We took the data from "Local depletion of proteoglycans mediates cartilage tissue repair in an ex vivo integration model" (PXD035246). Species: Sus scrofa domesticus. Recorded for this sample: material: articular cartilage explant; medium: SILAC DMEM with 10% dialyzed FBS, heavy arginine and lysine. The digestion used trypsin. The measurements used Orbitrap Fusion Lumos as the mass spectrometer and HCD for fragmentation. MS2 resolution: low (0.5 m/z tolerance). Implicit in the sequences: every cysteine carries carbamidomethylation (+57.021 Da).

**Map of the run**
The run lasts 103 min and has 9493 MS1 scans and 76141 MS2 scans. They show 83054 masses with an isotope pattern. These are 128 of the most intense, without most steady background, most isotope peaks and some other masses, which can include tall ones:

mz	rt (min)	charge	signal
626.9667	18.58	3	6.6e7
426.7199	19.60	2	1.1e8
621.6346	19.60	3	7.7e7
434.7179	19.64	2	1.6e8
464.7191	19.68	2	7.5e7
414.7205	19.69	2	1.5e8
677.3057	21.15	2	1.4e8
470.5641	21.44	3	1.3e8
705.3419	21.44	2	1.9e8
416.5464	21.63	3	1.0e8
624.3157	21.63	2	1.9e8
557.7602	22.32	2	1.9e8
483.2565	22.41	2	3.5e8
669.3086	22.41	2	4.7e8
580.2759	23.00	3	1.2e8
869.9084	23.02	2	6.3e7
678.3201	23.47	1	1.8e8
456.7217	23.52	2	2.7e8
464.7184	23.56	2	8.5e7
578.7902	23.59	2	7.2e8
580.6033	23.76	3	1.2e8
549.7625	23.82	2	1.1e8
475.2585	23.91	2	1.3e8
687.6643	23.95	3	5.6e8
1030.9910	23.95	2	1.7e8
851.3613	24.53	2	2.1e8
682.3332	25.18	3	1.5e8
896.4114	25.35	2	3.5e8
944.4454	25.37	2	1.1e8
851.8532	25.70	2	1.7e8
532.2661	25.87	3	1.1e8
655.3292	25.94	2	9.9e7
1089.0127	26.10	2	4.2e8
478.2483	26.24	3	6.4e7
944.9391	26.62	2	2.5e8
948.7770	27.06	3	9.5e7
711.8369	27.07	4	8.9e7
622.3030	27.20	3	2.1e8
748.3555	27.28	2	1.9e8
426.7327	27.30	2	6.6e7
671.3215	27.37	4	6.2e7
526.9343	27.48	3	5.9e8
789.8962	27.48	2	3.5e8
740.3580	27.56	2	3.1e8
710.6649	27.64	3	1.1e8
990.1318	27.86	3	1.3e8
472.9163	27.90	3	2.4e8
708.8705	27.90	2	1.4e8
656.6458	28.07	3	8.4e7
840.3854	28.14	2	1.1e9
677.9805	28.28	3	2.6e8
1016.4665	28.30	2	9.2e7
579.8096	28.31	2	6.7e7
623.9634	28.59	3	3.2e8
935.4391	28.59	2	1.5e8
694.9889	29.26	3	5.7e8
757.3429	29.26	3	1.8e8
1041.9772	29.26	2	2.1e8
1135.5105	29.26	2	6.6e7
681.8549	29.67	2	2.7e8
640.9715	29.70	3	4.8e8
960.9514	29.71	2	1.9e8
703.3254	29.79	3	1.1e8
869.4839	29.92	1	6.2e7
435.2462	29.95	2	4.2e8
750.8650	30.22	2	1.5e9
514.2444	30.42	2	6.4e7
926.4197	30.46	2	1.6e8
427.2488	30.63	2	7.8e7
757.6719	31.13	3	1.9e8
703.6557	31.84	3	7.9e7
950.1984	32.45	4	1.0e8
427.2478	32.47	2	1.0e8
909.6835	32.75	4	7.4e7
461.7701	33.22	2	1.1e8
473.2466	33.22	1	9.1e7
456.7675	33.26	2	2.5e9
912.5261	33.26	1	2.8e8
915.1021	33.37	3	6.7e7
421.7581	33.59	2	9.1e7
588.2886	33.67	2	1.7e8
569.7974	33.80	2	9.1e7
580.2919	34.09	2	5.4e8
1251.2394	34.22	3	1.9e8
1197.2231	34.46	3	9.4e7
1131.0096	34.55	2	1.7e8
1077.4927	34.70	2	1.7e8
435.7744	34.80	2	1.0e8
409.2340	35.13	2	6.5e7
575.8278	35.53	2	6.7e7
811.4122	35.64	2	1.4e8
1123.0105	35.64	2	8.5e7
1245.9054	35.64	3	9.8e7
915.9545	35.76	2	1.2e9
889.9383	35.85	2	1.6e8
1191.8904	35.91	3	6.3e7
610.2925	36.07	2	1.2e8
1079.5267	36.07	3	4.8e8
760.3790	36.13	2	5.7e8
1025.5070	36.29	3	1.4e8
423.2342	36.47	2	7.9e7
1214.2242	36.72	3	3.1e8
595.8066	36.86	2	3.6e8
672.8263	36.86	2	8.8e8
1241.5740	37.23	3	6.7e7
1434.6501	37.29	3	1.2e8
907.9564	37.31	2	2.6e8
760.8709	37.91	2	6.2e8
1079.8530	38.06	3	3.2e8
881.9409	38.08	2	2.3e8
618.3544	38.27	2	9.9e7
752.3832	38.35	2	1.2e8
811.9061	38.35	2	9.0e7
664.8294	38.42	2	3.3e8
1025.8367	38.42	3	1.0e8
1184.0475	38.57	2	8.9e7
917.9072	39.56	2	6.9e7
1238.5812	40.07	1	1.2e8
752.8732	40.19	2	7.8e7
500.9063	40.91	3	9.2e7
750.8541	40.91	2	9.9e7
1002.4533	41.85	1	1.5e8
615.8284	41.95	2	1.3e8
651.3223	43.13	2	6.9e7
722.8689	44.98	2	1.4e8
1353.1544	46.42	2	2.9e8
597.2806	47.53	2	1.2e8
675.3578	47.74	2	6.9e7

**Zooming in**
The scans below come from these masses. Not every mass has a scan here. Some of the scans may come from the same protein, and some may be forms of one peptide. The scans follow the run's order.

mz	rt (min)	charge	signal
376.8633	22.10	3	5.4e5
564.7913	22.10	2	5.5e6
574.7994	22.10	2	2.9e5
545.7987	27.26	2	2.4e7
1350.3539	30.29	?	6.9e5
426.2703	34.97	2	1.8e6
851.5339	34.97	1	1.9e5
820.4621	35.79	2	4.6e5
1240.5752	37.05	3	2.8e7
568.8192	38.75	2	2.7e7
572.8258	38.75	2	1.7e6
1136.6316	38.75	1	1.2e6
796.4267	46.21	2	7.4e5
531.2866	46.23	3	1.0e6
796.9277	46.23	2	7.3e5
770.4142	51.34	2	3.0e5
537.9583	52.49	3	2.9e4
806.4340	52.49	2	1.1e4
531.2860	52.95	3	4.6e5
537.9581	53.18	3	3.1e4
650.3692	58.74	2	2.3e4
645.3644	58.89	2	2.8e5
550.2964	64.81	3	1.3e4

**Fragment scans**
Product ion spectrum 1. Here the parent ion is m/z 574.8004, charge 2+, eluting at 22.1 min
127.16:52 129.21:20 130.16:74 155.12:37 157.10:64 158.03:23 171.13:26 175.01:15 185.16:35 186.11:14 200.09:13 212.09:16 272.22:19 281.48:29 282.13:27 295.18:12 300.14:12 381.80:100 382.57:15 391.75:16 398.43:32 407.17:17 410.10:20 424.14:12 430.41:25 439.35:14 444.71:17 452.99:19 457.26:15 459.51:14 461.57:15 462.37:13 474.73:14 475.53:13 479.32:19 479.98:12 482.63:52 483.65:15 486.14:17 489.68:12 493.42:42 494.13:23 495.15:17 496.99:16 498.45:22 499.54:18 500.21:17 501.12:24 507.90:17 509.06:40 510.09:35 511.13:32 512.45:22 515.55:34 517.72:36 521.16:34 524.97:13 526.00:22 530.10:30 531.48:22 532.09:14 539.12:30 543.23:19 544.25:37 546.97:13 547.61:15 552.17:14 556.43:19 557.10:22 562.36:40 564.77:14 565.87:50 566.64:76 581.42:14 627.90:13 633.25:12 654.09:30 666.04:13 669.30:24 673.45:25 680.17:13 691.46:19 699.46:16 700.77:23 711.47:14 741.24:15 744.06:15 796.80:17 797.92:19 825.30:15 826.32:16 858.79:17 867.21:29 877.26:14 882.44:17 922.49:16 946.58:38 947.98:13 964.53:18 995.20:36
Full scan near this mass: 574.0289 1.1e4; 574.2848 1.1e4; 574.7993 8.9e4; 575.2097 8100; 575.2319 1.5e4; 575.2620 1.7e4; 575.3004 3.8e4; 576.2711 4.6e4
Labelled peaks: 282.13 -> y2 +PR[Label:13C(6)15N(4)] | 562.36 -> y5 +GGR[Label:13C(6)15N(4)] | 691.46 -> y6 +E | 381.80 -> y7²⁺ +A | 272.22 -> b3 +ALS | 157.10 -> a2 | 185.16 -> y1 or b2 | 482.63 -> y9²⁺ or b10²⁺ | 964.53 -> y9 or b10 | 565.87 -> precursor-H2O²⁺ | 566.64 -> precursor-NH3²⁺
Candidate peptides:
- ALSDAEGGR[Label:13C(6)15N(4)]PR[Label:13C(6)15N(4)] (confidence 98%)

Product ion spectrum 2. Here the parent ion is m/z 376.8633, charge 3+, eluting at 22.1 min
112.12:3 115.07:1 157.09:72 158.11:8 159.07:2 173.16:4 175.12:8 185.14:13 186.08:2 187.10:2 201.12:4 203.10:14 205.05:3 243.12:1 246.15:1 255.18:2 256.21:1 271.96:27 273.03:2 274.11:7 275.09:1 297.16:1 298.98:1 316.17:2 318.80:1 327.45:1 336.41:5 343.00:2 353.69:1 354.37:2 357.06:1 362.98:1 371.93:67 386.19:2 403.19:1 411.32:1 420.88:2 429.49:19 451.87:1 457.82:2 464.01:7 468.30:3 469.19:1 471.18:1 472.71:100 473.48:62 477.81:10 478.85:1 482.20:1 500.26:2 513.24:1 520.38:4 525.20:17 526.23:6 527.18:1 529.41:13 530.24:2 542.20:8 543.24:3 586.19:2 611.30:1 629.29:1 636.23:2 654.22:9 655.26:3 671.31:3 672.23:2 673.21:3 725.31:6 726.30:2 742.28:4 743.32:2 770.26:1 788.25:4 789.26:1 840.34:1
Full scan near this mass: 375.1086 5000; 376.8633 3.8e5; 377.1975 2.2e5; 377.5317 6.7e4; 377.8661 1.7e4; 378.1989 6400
Compared with scan 1, the neutral mass is about 20.02 Da lighter. Shifted by that mass, divided by the ion's charge: that scan's y5 to 542.20, y6 to 671.31, y7²⁺ to 371.93.
Labelled peaks: 175.12 -> y1 +R | 542.20 -> y5 | 671.31 -> y6 +E | 336.41 -> y6²⁺ | 742.28 -> y7 +A | 371.93 -> y7²⁺ | 472.71 -> y9²⁺ +SD | 529.41 -> y10²⁺ +L | 185.14 -> b2 +AL | 477.81 -> b10²⁺ | 525.20 -> y5-NH3 | 654.22 -> y6-NH3 | 725.31 -> y7-NH3 | 157.09 -> a2 or y1-H2O | 271.96 -> b3 or y2 | 429.49 -> y8²⁺ or b9²⁺ | 526.23 -> y5-NH3 13C | 543.24 -> y5 13C | 655.26 -> y6-NH3 13C | 672.23 -> y6 13C | 726.30 -> y7-NH3 13C | 743.32 -> y7 13C
Candidate peptides:
- ALSDAEGGRPR (confidence 99%)

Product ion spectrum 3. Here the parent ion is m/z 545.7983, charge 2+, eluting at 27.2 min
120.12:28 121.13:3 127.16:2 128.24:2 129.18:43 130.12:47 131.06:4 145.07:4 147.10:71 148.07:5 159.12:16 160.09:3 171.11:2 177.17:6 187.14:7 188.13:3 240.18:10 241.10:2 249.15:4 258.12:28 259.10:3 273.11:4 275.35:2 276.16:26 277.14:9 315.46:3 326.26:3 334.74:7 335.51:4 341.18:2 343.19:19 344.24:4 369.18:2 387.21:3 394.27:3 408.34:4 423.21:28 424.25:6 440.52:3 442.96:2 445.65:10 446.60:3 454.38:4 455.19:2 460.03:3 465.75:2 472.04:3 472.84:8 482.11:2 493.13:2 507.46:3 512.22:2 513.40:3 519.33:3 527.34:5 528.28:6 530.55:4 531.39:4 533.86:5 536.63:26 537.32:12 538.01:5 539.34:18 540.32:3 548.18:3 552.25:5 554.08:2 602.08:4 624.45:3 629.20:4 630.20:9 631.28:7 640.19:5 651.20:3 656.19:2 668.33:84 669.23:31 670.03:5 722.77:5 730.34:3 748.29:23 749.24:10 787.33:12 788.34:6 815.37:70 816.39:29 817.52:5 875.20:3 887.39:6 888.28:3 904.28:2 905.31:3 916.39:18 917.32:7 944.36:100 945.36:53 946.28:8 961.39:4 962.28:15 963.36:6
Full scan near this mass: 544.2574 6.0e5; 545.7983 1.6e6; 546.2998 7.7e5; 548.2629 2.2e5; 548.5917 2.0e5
Labelled peaks: 147.10 -> y1 +K | 276.16 -> y2 +E | 423.21 -> y3 +F | 552.25 -> y4 +E | 748.29 -> y6 +PV | 187.14 -> b2 +SV | 343.19 -> b3 +R | 539.34 -> b5 +PV | 668.33 -> b6 +E | 815.37 -> b7 +F | 944.36 -> b8 +E | 129.18 -> y1-H2O | 130.12 -> y1-NH3 | 258.12 -> y2-H2O | 730.34 -> y6-H2O | 159.12 -> a2 | 536.63 -> precursor-H2O²⁺ | 120.12 -> imm. F | 424.25 -> y3 13C | 540.32 -> b5 13C | 669.23 -> b6 13C | 749.24 -> y6 13C | 816.39 -> b7 13C | 945.36 -> b8 13C
Candidate peptides:
- SVRPVEFEK (confidence 99%)

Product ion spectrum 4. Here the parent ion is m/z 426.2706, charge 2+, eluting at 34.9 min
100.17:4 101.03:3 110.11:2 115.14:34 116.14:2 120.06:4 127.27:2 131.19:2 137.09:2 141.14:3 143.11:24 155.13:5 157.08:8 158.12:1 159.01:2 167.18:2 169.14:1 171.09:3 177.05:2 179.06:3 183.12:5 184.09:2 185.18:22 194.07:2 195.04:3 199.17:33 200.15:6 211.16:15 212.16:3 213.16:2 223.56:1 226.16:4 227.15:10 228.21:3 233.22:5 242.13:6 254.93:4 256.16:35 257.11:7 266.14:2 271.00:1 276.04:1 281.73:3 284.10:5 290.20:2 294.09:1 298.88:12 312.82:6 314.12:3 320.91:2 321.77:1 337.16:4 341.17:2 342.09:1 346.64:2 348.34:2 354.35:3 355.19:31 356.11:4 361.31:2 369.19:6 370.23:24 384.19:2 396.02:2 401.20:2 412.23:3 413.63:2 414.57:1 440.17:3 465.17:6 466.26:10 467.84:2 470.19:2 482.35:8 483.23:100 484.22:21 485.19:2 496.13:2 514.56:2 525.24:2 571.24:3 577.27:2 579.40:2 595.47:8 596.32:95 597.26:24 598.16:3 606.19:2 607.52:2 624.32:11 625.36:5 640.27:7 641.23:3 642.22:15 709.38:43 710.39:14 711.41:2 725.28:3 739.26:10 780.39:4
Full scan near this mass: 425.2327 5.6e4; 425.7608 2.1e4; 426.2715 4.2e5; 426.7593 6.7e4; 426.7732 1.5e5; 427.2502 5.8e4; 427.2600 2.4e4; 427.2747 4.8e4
Labelled peaks: 185.18 -> y1 +R[Label:13C(6)15N(4)] | 284.10 -> y2 +V | 355.19 -> y3 +A | 483.23 -> y4 +Q | 596.32 -> y5 +L | 298.88 -> y5²⁺ | 709.38 -> y6 +L | 780.39 -> y7 +A | 143.11 -> b2 +AA | 256.16 -> b3 +L | 369.19 -> b4 +L | 266.14 -> y2-H2O | 337.16 -> y3-H2O | 466.26 -> y4-NH3 | 115.14 -> a2 | 356.11 -> y3 13C | 484.22 -> y4 13C | 597.26 -> y5 13C | 710.39 -> y6 13C
Candidate peptides:
- AALLQAVR[Label:13C(6)15N(4)] (confidence 99%)

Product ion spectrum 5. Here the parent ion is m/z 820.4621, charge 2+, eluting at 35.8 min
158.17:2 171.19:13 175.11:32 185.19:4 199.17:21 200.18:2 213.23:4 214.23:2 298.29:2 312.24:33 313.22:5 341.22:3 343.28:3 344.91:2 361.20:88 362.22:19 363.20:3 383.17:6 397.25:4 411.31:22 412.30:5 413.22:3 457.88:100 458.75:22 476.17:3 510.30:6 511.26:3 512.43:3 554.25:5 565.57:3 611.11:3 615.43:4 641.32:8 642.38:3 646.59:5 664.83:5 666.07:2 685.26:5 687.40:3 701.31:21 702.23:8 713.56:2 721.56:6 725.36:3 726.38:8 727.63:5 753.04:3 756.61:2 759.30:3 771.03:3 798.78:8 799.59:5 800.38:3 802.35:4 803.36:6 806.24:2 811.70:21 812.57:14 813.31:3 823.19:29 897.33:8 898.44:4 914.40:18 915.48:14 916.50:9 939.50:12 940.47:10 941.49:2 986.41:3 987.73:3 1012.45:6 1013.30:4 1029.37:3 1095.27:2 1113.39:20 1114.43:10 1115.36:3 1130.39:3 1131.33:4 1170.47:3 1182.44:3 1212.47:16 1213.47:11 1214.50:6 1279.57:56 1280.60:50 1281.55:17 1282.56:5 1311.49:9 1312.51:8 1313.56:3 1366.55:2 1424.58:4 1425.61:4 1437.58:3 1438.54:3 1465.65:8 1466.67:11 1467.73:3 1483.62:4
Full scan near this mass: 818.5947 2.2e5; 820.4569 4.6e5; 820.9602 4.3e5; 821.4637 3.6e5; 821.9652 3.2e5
Labelled peaks: 175.11 -> y1 +R | 361.20 -> y3 +SV | 476.17 -> y4 +D | 701.31 -> y6 +PQ | 914.40 -> y8 +GR | 457.88 -> y8²⁺ | 615.43 -> y11²⁺ +VTD | 664.83 -> y12²⁺ +V | 771.03 -> y14²⁺ +VI | 199.17 -> b2 +VV | 312.24 -> b3 +I | 411.31 -> b4 +V | 510.30 -> b5 +V | 726.38 -> b7 +TD | 939.50 -> b9 +GR | 1279.57 -> b12 +PQD | 1465.65 -> b14 +SV | 158.17 -> y1-NH3 | 343.28 -> y3-H2O | 1012.45 -> y9-NH3 | 171.19 -> a2 | 811.70 -> precursor-H2O²⁺ | 362.22 -> y3 13C | 412.30 -> b4 13C | 511.26 -> b5 13C | 702.23 -> y6 13C | 1013.30 -> y9-NH3 13C | 1280.60 -> b12 13C
Candidate peptides:
- VVIVVTDGRPQDSVR (confidence 99%)

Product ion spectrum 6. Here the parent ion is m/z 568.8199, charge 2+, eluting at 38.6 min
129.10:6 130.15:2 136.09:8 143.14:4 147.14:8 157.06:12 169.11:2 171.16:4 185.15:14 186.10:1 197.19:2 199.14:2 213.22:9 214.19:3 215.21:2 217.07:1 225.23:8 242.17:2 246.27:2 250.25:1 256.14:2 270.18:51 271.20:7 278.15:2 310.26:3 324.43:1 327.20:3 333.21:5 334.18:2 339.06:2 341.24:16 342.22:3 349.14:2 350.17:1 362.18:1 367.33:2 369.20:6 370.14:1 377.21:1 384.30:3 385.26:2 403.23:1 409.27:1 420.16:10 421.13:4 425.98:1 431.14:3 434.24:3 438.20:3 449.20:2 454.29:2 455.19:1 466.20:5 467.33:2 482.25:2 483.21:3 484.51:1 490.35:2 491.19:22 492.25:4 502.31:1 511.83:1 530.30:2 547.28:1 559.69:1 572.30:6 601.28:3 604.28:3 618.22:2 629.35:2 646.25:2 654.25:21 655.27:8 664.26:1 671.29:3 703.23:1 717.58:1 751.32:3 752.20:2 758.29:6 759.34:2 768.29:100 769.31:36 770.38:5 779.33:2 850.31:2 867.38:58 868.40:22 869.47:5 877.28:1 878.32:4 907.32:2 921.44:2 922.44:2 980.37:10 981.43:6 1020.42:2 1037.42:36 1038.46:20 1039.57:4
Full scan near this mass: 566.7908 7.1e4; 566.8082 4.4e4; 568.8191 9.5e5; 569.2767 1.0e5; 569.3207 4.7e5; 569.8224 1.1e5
Labelled peaks: 147.14 -> y1 +K | 333.21 -> y3 +SV | 420.16 -> y4 +S | 491.19 -> y5 +A | 654.25 -> y6 +Y | 768.29 -> y7 +N | 867.38 -> y8 +V | 434.24 -> y8²⁺ | 980.37 -> y9 +L | 1037.42 -> y10 +G | 157.06 -> b2 +VG | 270.18 -> b3 +L | 369.20 -> b4 +V | 483.21 -> b5 +N | 751.32 -> y7-NH3 | 850.31 -> y8-NH3 | 1020.42 -> y10-NH3 | 466.20 -> b5-NH3 | 629.35 -> b6-NH3 | 242.17 -> a3 | 341.24 -> a4 | 136.09 -> imm. Y | 370.14 -> b4 13C | 421.13 -> y4 13C | 467.33 -> b5-NH3 13C | 492.25 -> y5 13C | 655.27 -> y6 13C | 769.31 -> y7 13C | 868.40 -> y8 13C | 981.43 -> y9 13C | 1038.46 -> y10 13C
Candidate peptides:
- VGLVNYASSVK (confidence 99%)

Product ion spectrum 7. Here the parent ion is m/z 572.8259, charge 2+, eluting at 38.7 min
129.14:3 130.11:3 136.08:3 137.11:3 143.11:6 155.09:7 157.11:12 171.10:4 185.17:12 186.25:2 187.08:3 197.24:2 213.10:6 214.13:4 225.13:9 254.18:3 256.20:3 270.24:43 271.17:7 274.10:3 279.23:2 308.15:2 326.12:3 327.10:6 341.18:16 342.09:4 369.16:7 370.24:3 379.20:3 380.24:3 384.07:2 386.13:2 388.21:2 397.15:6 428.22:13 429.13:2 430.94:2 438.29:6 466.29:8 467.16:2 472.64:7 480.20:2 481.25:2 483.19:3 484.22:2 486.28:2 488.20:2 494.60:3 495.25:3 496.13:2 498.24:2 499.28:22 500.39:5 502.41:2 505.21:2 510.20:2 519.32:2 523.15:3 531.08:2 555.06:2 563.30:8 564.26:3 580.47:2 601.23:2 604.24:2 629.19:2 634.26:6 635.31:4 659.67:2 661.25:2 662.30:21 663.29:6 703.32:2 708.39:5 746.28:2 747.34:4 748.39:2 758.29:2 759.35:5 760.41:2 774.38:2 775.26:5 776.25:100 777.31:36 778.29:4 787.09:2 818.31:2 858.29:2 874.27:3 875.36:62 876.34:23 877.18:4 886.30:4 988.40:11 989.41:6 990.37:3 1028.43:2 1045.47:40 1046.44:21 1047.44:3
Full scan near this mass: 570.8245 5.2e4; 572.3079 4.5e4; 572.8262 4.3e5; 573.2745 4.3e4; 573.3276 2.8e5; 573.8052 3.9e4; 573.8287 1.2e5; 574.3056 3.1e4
Compared with scan 6, this peptide measures about 8.01 Da heavier. Shared peaks include that scan's b2, b3, b4 and b5. Shifted by that mass: scan 6's y1 to 155.09, y3 to 341.18, y4 to 428.22, y5 to 499.28, y6 to 662.30.
Labelled peaks: 155.09 -> y1 +K[Label:13C(6)15N(2)] | 254.18 -> y2 +V | 341.18 -> y3 +S | 428.22 -> y4 +S | 499.28 -> y5 +A | 662.30 -> y6 +Y | 776.25 -> y7 +N | 875.36 -> y8 +V | 988.40 -> y9 +L | 1045.47 -> y10 +G | 157.11 -> b2 +VG | 270.24 -> b3 +L | 369.16 -> b4 +V | 483.19 -> b5 +N | 137.11 -> y1-H2O | 759.35 -> y7-NH3 | 466.29 -> b5-NH3 | 129.14 -> a2 | 136.08 -> imm. Y | 429.13 -> y4 13C | 467.16 -> b5-NH3 13C | 500.39 -> y5 13C | 663.29 -> y6 13C | 760.41 -> y7-NH3 13C | 777.31 -> y7 13C | 876.34 -> y8 13C | 989.41 -> y9 13C | 1046.44 -> y10 13C
Candidate peptides:
- VGLVNYASSVK[Label:13C(6)15N(2)] (confidence 99%)

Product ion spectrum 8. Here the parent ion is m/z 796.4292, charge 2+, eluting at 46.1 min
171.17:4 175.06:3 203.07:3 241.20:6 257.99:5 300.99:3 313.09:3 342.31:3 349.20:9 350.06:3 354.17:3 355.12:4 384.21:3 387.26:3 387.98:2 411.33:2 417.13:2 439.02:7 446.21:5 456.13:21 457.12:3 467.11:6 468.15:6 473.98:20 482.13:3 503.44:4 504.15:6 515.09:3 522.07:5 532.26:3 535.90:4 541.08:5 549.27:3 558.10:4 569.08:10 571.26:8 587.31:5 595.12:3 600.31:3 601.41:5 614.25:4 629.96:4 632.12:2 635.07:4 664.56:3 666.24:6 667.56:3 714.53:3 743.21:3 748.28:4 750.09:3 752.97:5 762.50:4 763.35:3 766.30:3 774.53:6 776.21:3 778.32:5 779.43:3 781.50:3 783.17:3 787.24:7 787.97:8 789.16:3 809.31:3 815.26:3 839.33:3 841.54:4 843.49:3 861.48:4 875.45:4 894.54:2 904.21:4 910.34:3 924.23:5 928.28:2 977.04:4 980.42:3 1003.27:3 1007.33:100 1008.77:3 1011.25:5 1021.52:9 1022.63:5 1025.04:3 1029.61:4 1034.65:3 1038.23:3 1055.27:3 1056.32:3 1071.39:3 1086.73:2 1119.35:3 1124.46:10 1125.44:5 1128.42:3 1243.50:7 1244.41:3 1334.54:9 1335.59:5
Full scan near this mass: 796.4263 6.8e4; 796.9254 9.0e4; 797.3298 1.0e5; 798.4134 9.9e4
Labelled peaks: 175.06 -> y1 +R | 349.20 -> y3 +SS | 809.31 -> y7 | 1021.52 -> y9 +LV | 569.08 -> y10²⁺ +D | 1334.54 -> y12 +PT | 257.99 -> b2 +TR | 355.12 -> b3 +P | 456.13 -> b4 +T | 571.26 -> b5 +D | 1029.61 -> b9 | 1128.42 -> b10 +V | 1243.50 -> b11 +D | 241.20 -> b2-NH3 | 666.24 -> b6-H2O | 766.30 -> b7-NH3 | 350.06 -> y3 13C | 457.12 -> b4 13C | 1022.63 -> y9 13C | 1244.41 -> b11 13C | 1335.59 -> y12 13C
Candidate peptides:
- TRPTDLVFVVDSSR (confidence 95%)

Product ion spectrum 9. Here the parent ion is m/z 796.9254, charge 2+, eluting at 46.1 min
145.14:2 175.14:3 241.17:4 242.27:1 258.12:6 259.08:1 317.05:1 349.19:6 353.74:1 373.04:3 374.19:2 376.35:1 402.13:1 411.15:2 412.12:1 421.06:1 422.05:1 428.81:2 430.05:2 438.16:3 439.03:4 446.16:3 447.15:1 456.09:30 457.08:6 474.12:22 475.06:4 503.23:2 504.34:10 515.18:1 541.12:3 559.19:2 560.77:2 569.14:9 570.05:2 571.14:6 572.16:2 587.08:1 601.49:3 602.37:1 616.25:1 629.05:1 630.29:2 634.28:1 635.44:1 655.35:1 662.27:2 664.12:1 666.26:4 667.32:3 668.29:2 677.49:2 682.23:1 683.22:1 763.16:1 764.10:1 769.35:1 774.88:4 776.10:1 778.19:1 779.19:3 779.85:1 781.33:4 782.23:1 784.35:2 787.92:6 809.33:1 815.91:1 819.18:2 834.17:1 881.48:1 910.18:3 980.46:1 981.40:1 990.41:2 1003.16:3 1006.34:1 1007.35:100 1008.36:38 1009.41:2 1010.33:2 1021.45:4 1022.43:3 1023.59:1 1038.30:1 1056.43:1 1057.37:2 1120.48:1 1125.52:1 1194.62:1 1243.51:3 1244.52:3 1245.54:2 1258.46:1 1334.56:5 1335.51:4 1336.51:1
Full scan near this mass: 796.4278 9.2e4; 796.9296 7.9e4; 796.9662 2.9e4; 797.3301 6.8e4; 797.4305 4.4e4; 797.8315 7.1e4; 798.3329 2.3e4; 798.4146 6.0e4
Labelled peaks: 175.14 -> y1 +R | 349.19 -> y3 +SS | 1021.45 -> y9 | 569.14 -> y10²⁺ +D | 1334.56 -> y12 +PT | 258.12 -> b2 +TR | 456.09 -> b4 +PT | 571.14 -> b5 +D | 1243.51 -> b11 | 438.16 -> b4-H2O | 439.03 -> b4-NH3 | 666.26 -> b6-H2O | 457.08 -> b4 13C | 572.16 -> b5 13C | 1022.43 -> y9 13C | 1244.52 -> b11 13C | 1335.51 -> y12 13C
Candidate peptides:
- TRPTDLVFVVDSSR as its M+1 isotope (confidence 99%)

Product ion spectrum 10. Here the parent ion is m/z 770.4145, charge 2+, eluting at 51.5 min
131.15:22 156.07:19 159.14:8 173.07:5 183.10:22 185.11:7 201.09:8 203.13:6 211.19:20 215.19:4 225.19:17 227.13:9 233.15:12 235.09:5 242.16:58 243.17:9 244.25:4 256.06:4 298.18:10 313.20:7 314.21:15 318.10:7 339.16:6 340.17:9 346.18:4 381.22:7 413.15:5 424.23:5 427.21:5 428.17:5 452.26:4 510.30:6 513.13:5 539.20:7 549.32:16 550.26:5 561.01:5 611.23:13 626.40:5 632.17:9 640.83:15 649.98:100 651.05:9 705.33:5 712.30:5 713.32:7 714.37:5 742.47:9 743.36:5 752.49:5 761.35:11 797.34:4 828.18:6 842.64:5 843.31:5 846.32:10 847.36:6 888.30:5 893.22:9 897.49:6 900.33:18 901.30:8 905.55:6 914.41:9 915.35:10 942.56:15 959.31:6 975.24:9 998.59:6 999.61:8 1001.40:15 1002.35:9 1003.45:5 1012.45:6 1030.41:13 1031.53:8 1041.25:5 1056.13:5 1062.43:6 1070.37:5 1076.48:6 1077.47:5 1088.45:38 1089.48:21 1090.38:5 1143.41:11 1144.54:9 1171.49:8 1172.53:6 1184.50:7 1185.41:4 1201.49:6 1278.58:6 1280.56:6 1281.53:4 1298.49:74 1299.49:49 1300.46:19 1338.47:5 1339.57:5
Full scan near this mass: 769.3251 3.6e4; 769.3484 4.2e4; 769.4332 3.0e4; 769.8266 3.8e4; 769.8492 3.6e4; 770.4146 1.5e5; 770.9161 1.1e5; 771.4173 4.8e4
Labelled peaks: 156.07 -> y1 +H | 340.17 -> y3 +AI | 510.30 -> y5 +GL | 611.23 -> y6 +T | 742.47 -> y7 +M | 843.31 -> y8 +T | 900.33 -> y9 +G | 1001.40 -> y10 +T | 1088.45 -> y11 +S | 1201.49 -> y12 +L | 1298.49 -> y13 +P | 649.98 -> y13²⁺ | 242.16 -> b2 +IQ | 339.16 -> b3 +P | 452.26 -> b4 +L | 539.20 -> b5 +S | 1030.41 -> b10 | 1280.56 -> y13-H2O | 640.83 -> y13-H2O²⁺ | 1012.45 -> b10-H2O | 424.23 -> a4 | 761.35 -> precursor-H2O²⁺ | 743.36 -> y7 13C | 901.30 -> y9 13C | 1002.35 -> y10 13C | 1031.53 -> b10 13C | 1089.48 -> y11 13C | 1281.53 -> y13-H2O 13C | 1299.49 -> y13 13C
Candidate peptides:
- IQPLSTGTMTGLAIH (confidence 99%)

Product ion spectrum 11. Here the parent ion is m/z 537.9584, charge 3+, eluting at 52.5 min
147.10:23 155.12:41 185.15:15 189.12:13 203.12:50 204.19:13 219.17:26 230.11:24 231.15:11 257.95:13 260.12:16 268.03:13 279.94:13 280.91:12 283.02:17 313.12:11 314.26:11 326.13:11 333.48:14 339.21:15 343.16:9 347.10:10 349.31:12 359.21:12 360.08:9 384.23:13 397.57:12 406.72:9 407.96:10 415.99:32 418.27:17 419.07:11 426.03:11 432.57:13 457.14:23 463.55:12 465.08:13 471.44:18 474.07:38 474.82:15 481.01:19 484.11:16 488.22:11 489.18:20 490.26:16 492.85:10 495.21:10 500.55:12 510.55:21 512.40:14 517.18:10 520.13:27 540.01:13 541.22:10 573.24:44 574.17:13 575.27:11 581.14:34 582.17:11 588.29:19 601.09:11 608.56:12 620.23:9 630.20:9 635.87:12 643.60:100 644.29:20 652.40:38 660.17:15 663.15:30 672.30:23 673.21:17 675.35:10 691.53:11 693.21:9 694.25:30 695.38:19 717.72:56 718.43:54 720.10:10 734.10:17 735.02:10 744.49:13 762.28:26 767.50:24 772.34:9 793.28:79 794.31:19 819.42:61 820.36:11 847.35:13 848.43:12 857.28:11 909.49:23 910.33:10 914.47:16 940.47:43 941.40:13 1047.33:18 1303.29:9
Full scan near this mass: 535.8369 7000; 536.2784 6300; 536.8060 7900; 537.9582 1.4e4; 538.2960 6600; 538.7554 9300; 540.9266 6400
Labelled peaks: 185.15 -> y1 +R[Label:13C(6)15N(4)] | 359.21 -> y3 +SS | 474.07 -> y4 +D | 573.24 -> y5 +V | 672.30 -> y6 +V | 819.42 -> y7 +F | 268.03 -> b2 +TR[Label:13C(6)15N(4)] | 581.14 -> b5 +PTD | 694.25 -> b6 +L | 793.28 -> b7 +V | 940.47 -> b8 +F | 520.13 -> b9²⁺ +V | 457.14 -> y4-NH3 | 347.10 -> b3-H2O | 574.17 -> y5 13C | 582.17 -> b5 13C | 794.31 -> b7 13C | 820.36 -> y7 13C | 941.40 -> b8 13C
Candidate peptides:
- TR[Label:13C(6)15N(4)]PTDLVFVVDSSR[Label:13C(6)15N(4)] (confidence 99%)

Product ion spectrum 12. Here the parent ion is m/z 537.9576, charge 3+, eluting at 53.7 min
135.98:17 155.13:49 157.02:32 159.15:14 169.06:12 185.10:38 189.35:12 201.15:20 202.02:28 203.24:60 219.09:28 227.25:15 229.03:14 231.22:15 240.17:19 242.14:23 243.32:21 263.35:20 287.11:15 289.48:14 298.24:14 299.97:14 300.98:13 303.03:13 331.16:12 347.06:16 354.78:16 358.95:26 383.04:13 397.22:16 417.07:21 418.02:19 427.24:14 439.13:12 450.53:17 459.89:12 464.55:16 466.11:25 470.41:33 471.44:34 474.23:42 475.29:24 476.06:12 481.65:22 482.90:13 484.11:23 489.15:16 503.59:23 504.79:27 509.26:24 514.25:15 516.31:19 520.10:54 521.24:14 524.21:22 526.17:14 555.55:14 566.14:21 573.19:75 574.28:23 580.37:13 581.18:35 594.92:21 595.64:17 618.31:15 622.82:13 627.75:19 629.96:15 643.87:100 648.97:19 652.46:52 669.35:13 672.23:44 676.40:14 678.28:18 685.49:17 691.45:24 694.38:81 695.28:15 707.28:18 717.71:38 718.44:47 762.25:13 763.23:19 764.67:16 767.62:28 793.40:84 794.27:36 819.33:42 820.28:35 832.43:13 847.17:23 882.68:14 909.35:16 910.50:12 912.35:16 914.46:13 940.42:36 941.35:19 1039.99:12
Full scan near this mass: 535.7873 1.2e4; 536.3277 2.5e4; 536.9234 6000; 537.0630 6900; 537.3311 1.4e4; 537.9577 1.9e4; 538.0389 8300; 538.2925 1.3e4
Same precursor as scan 11. Recurring here: scan 11's b7, b8, b9²⁺, y1, y4, y5, y6 and y7.
Labelled peaks: 185.10 -> y1 +R[Label:13C(6)15N(4)] | 474.23 -> y4 +DSS | 573.19 -> y5 +V | 672.23 -> y6 +V | 819.33 -> y7 +F | 459.89 -> y8²⁺ +V | 516.31 -> y9²⁺ +L | 466.11 -> b4 | 581.18 -> b5 +D | 694.38 -> b6 +L | 793.40 -> b7 +V | 397.22 -> b7²⁺ | 940.42 -> b8 +F | 520.10 -> b9²⁺ +V | 574.28 -> y5 13C | 695.28 -> b6 13C | 794.27 -> b7 13C | 941.35 -> b8 13C
Candidate peptides:
- TR[Label:13C(6)15N(4)]PTDLVFVVDSSR[Label:13C(6)15N(4)] (confidence 99%)

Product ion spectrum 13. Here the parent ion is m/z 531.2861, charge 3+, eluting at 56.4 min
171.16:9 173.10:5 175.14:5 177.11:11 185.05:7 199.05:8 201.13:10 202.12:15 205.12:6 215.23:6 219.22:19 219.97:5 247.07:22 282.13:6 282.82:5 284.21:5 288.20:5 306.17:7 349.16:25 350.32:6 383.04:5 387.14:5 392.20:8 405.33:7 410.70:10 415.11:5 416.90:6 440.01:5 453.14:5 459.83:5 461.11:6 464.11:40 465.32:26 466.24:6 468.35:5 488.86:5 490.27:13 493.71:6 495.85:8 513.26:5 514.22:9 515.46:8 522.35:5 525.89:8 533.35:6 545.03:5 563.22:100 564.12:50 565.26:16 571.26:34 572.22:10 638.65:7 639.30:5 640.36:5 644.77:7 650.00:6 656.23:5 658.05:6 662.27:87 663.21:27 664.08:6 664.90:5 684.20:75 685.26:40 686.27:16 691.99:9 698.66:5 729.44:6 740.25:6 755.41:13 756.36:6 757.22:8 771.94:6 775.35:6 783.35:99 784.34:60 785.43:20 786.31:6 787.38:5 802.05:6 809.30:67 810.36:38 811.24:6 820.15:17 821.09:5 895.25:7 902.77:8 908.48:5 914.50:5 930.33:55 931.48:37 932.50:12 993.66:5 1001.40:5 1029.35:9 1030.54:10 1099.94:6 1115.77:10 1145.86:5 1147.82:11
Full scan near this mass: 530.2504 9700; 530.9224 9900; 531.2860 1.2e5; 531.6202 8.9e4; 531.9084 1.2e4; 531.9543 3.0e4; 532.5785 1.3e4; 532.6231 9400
Same neutral mass as scan 8, in a different charge state, but 10 min later. Recurring here: that scan's b5, y3 and y7.
Labelled peaks: 349.16 -> y3 +SSR | 464.11 -> y4 +D | 563.22 -> y5 +V | 662.27 -> y6 +V | 809.30 -> y7 +F | 405.33 -> y7²⁺ | 908.48 -> y8 +V | 571.26 -> b5 | 684.20 -> b6 +L | 783.35 -> b7 +V | 392.20 -> b7²⁺ | 930.33 -> b8 +F | 350.32 -> y3 13C | 564.12 -> y5 13C | 572.22 -> b5 13C | 663.21 -> y6 13C | 685.26 -> b6 13C | 784.34 -> b7 13C | 810.36 -> y7 13C | 931.48 -> b8 13C
Candidate peptides:
- TRPTDLVFVVDSSR (confidence 99%)

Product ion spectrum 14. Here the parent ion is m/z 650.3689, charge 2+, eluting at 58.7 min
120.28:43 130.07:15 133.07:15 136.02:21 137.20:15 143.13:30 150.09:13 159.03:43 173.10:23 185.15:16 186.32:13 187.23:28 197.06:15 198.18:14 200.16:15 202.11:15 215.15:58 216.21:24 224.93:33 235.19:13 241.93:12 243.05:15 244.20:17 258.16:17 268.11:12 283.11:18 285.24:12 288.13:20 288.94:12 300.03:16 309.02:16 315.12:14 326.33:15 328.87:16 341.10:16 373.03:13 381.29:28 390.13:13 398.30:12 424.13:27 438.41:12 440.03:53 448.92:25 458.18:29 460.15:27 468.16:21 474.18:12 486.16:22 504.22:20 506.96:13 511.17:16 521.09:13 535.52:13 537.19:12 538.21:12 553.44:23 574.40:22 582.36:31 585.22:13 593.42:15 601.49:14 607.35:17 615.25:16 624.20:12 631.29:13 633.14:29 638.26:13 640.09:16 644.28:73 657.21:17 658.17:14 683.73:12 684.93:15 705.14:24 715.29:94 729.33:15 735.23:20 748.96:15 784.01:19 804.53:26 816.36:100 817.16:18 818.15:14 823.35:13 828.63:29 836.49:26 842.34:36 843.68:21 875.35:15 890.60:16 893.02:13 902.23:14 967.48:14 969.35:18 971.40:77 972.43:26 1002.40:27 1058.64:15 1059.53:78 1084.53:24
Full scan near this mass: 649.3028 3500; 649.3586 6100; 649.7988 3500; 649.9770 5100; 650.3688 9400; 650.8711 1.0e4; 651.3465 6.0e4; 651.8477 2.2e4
Labelled peaks: 185.15 -> y1 +R[Label:13C(6)15N(4)] | 341.10 -> y3 +VG | 398.30 -> y4 +G | 511.17 -> y5 +I | 582.36 -> y6 +A | 729.33 -> y7 +F | 842.34 -> y8 +L | 971.40 -> y9 +E | 1084.53 -> y10 +I | 159.03 -> b2 +AS | 458.18 -> b5 +GIE | 1058.64 -> b11 | 972.43 -> y9 13C
Candidate peptides:
- ASGIELFAIGVGR[Label:13C(6)15N(4)] (confidence 99%)

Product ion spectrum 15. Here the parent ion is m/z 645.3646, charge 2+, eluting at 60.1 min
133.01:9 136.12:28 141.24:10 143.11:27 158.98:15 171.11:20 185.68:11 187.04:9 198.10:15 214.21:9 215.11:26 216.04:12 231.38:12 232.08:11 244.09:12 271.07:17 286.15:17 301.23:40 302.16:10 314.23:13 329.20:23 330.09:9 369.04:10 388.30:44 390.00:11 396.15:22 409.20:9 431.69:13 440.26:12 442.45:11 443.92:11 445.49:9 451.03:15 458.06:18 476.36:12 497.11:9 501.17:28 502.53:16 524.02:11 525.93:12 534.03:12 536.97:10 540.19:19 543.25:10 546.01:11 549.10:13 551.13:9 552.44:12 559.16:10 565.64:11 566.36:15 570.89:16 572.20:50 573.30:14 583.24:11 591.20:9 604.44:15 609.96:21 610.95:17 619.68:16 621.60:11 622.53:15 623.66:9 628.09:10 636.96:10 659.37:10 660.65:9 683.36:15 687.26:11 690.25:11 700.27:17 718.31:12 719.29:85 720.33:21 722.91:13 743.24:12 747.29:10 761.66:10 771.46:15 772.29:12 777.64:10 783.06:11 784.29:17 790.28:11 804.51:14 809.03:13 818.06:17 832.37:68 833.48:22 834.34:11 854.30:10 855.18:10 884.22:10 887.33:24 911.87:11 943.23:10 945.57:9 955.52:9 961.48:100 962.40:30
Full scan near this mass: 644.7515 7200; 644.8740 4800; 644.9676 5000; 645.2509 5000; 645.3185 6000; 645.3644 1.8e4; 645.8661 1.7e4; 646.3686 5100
Relative to scan 14, the neutral mass is about 10.01 Da lighter. The peaks in common include that scan's b2 and b5. Shifted by that mass: scan 14's y4 to 388.30, y5 to 501.17, y6 to 572.20, y7 to 719.29, y8 to 832.37.
Labelled peaks: 232.08 -> y2 +GR | 388.30 -> y4 +GV | 501.17 -> y5 +I | 572.20 -> y6 +A | 719.29 -> y7 +F | 832.37 -> y8 +L | 961.48 -> y9 +E | 158.98 -> b2 +AS | 458.06 -> b5 +GIE | 718.31 -> b7 +LF | 700.27 -> b7-H2O | 573.30 -> y6 13C | 720.33 -> y7 13C | 833.48 -> y8 13C | 962.40 -> y9 13C
Candidate peptides:
- ASGIELFAIGVGR (confidence 99%)

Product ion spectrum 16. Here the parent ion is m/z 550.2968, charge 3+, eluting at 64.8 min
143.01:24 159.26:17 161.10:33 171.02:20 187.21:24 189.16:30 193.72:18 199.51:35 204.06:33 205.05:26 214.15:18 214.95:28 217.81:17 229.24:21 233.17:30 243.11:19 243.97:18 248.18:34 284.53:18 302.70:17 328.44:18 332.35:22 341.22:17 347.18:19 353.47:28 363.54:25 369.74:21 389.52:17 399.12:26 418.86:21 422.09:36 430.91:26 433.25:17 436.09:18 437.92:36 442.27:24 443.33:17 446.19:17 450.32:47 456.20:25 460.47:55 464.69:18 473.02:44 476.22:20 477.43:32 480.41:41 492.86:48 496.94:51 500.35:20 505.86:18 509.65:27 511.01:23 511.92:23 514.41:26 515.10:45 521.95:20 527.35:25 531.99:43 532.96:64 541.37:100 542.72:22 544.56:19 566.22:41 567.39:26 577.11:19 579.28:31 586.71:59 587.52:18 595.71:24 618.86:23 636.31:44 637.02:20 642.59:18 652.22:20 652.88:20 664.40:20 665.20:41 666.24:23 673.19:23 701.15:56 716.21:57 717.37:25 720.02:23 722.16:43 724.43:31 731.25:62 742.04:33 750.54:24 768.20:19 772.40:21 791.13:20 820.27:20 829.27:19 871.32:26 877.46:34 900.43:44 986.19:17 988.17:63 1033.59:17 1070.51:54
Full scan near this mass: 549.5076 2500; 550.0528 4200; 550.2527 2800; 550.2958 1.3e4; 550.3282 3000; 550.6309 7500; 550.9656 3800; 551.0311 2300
Labelled peaks: 248.18 -> y2 +TK | 579.28 -> y5 +FAI | 716.21 -> y6 +H | 829.27 -> y7 +I | 900.43 -> y8 +A | 586.71 -> y11²⁺ +TGL | 189.16 -> b2 +ST | 347.18 -> b4 +GT | 636.31 -> b7 +MTG | 820.27 -> b9 +LA | 701.15 -> b14²⁺ | 171.02 -> b2-H2O | 161.10 -> a2 | 1070.51 -> y10 or b11 | 717.37 -> y6 13C
Candidate peptides:
- STGTMTGLAIHFAITK (confidence 99%)

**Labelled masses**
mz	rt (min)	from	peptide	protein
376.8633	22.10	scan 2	ALSDAEGGRPR	MATN1
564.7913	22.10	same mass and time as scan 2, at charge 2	ALSDAEGGRPR	MATN1
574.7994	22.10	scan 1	ALSDAEGGR[Label:13C(6)15N(4)]PR[Label:13C(6)15N(4)]	MATN1
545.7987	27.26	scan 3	SVRPVEFEK	MATN1
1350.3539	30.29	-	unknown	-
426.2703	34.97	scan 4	AALLQAVR[Label:13C(6)15N(4)]	MATN1
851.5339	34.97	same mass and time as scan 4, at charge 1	AALLQAVR[Label:13C(6)15N(4)]	MATN1
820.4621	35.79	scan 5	VVIVVTDGRPQDSVR	MATN1
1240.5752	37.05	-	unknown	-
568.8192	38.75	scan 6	VGLVNYASSVK	MATN1
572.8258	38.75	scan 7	VGLVNYASSVK[Label:13C(6)15N(2)]	MATN1
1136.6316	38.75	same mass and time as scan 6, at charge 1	VGLVNYASSVK	MATN1
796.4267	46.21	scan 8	TRPTDLVFVVDSSR	MATN1
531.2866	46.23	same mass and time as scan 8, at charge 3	TRPTDLVFVVDSSR	MATN1
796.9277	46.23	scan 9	TRPTDLVFVVDSSR as its M+1 isotope	MATN1
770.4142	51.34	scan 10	IQPLSTGTMTGLAIH	MATN1
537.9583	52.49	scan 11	TR[Label:13C(6)15N(4)]PTDLVFVVDSSR[Label:13C(6)15N(4)]	MATN1
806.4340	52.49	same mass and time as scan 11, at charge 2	TR[Label:13C(6)15N(4)]PTDLVFVVDSSR[Label:13C(6)15N(4)]	MATN1
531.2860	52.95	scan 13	TRPTDLVFVVDSSR	MATN1
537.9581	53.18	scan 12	TR[Label:13C(6)15N(4)]PTDLVFVVDSSR[Label:13C(6)15N(4)]	MATN1
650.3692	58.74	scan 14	ASGIELFAIGVGR[Label:13C(6)15N(4)]	MATN1
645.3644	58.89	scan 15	ASGIELFAIGVGR	MATN1
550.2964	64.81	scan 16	STGTMTGLAIHFAITK	MATN1

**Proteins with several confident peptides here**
- Scans 1, 2, 3, 4, 5, 6, 7, 8, 9, 10, 11, 12, 13, 14, 15 and 16: 9 peptides of Matrilin-1 (MATN1, A0A4X1SK61). These scans cover residues 37-59, 80-90, 102-109, 111-141, 148-162 and 170-182 of its 496 residues.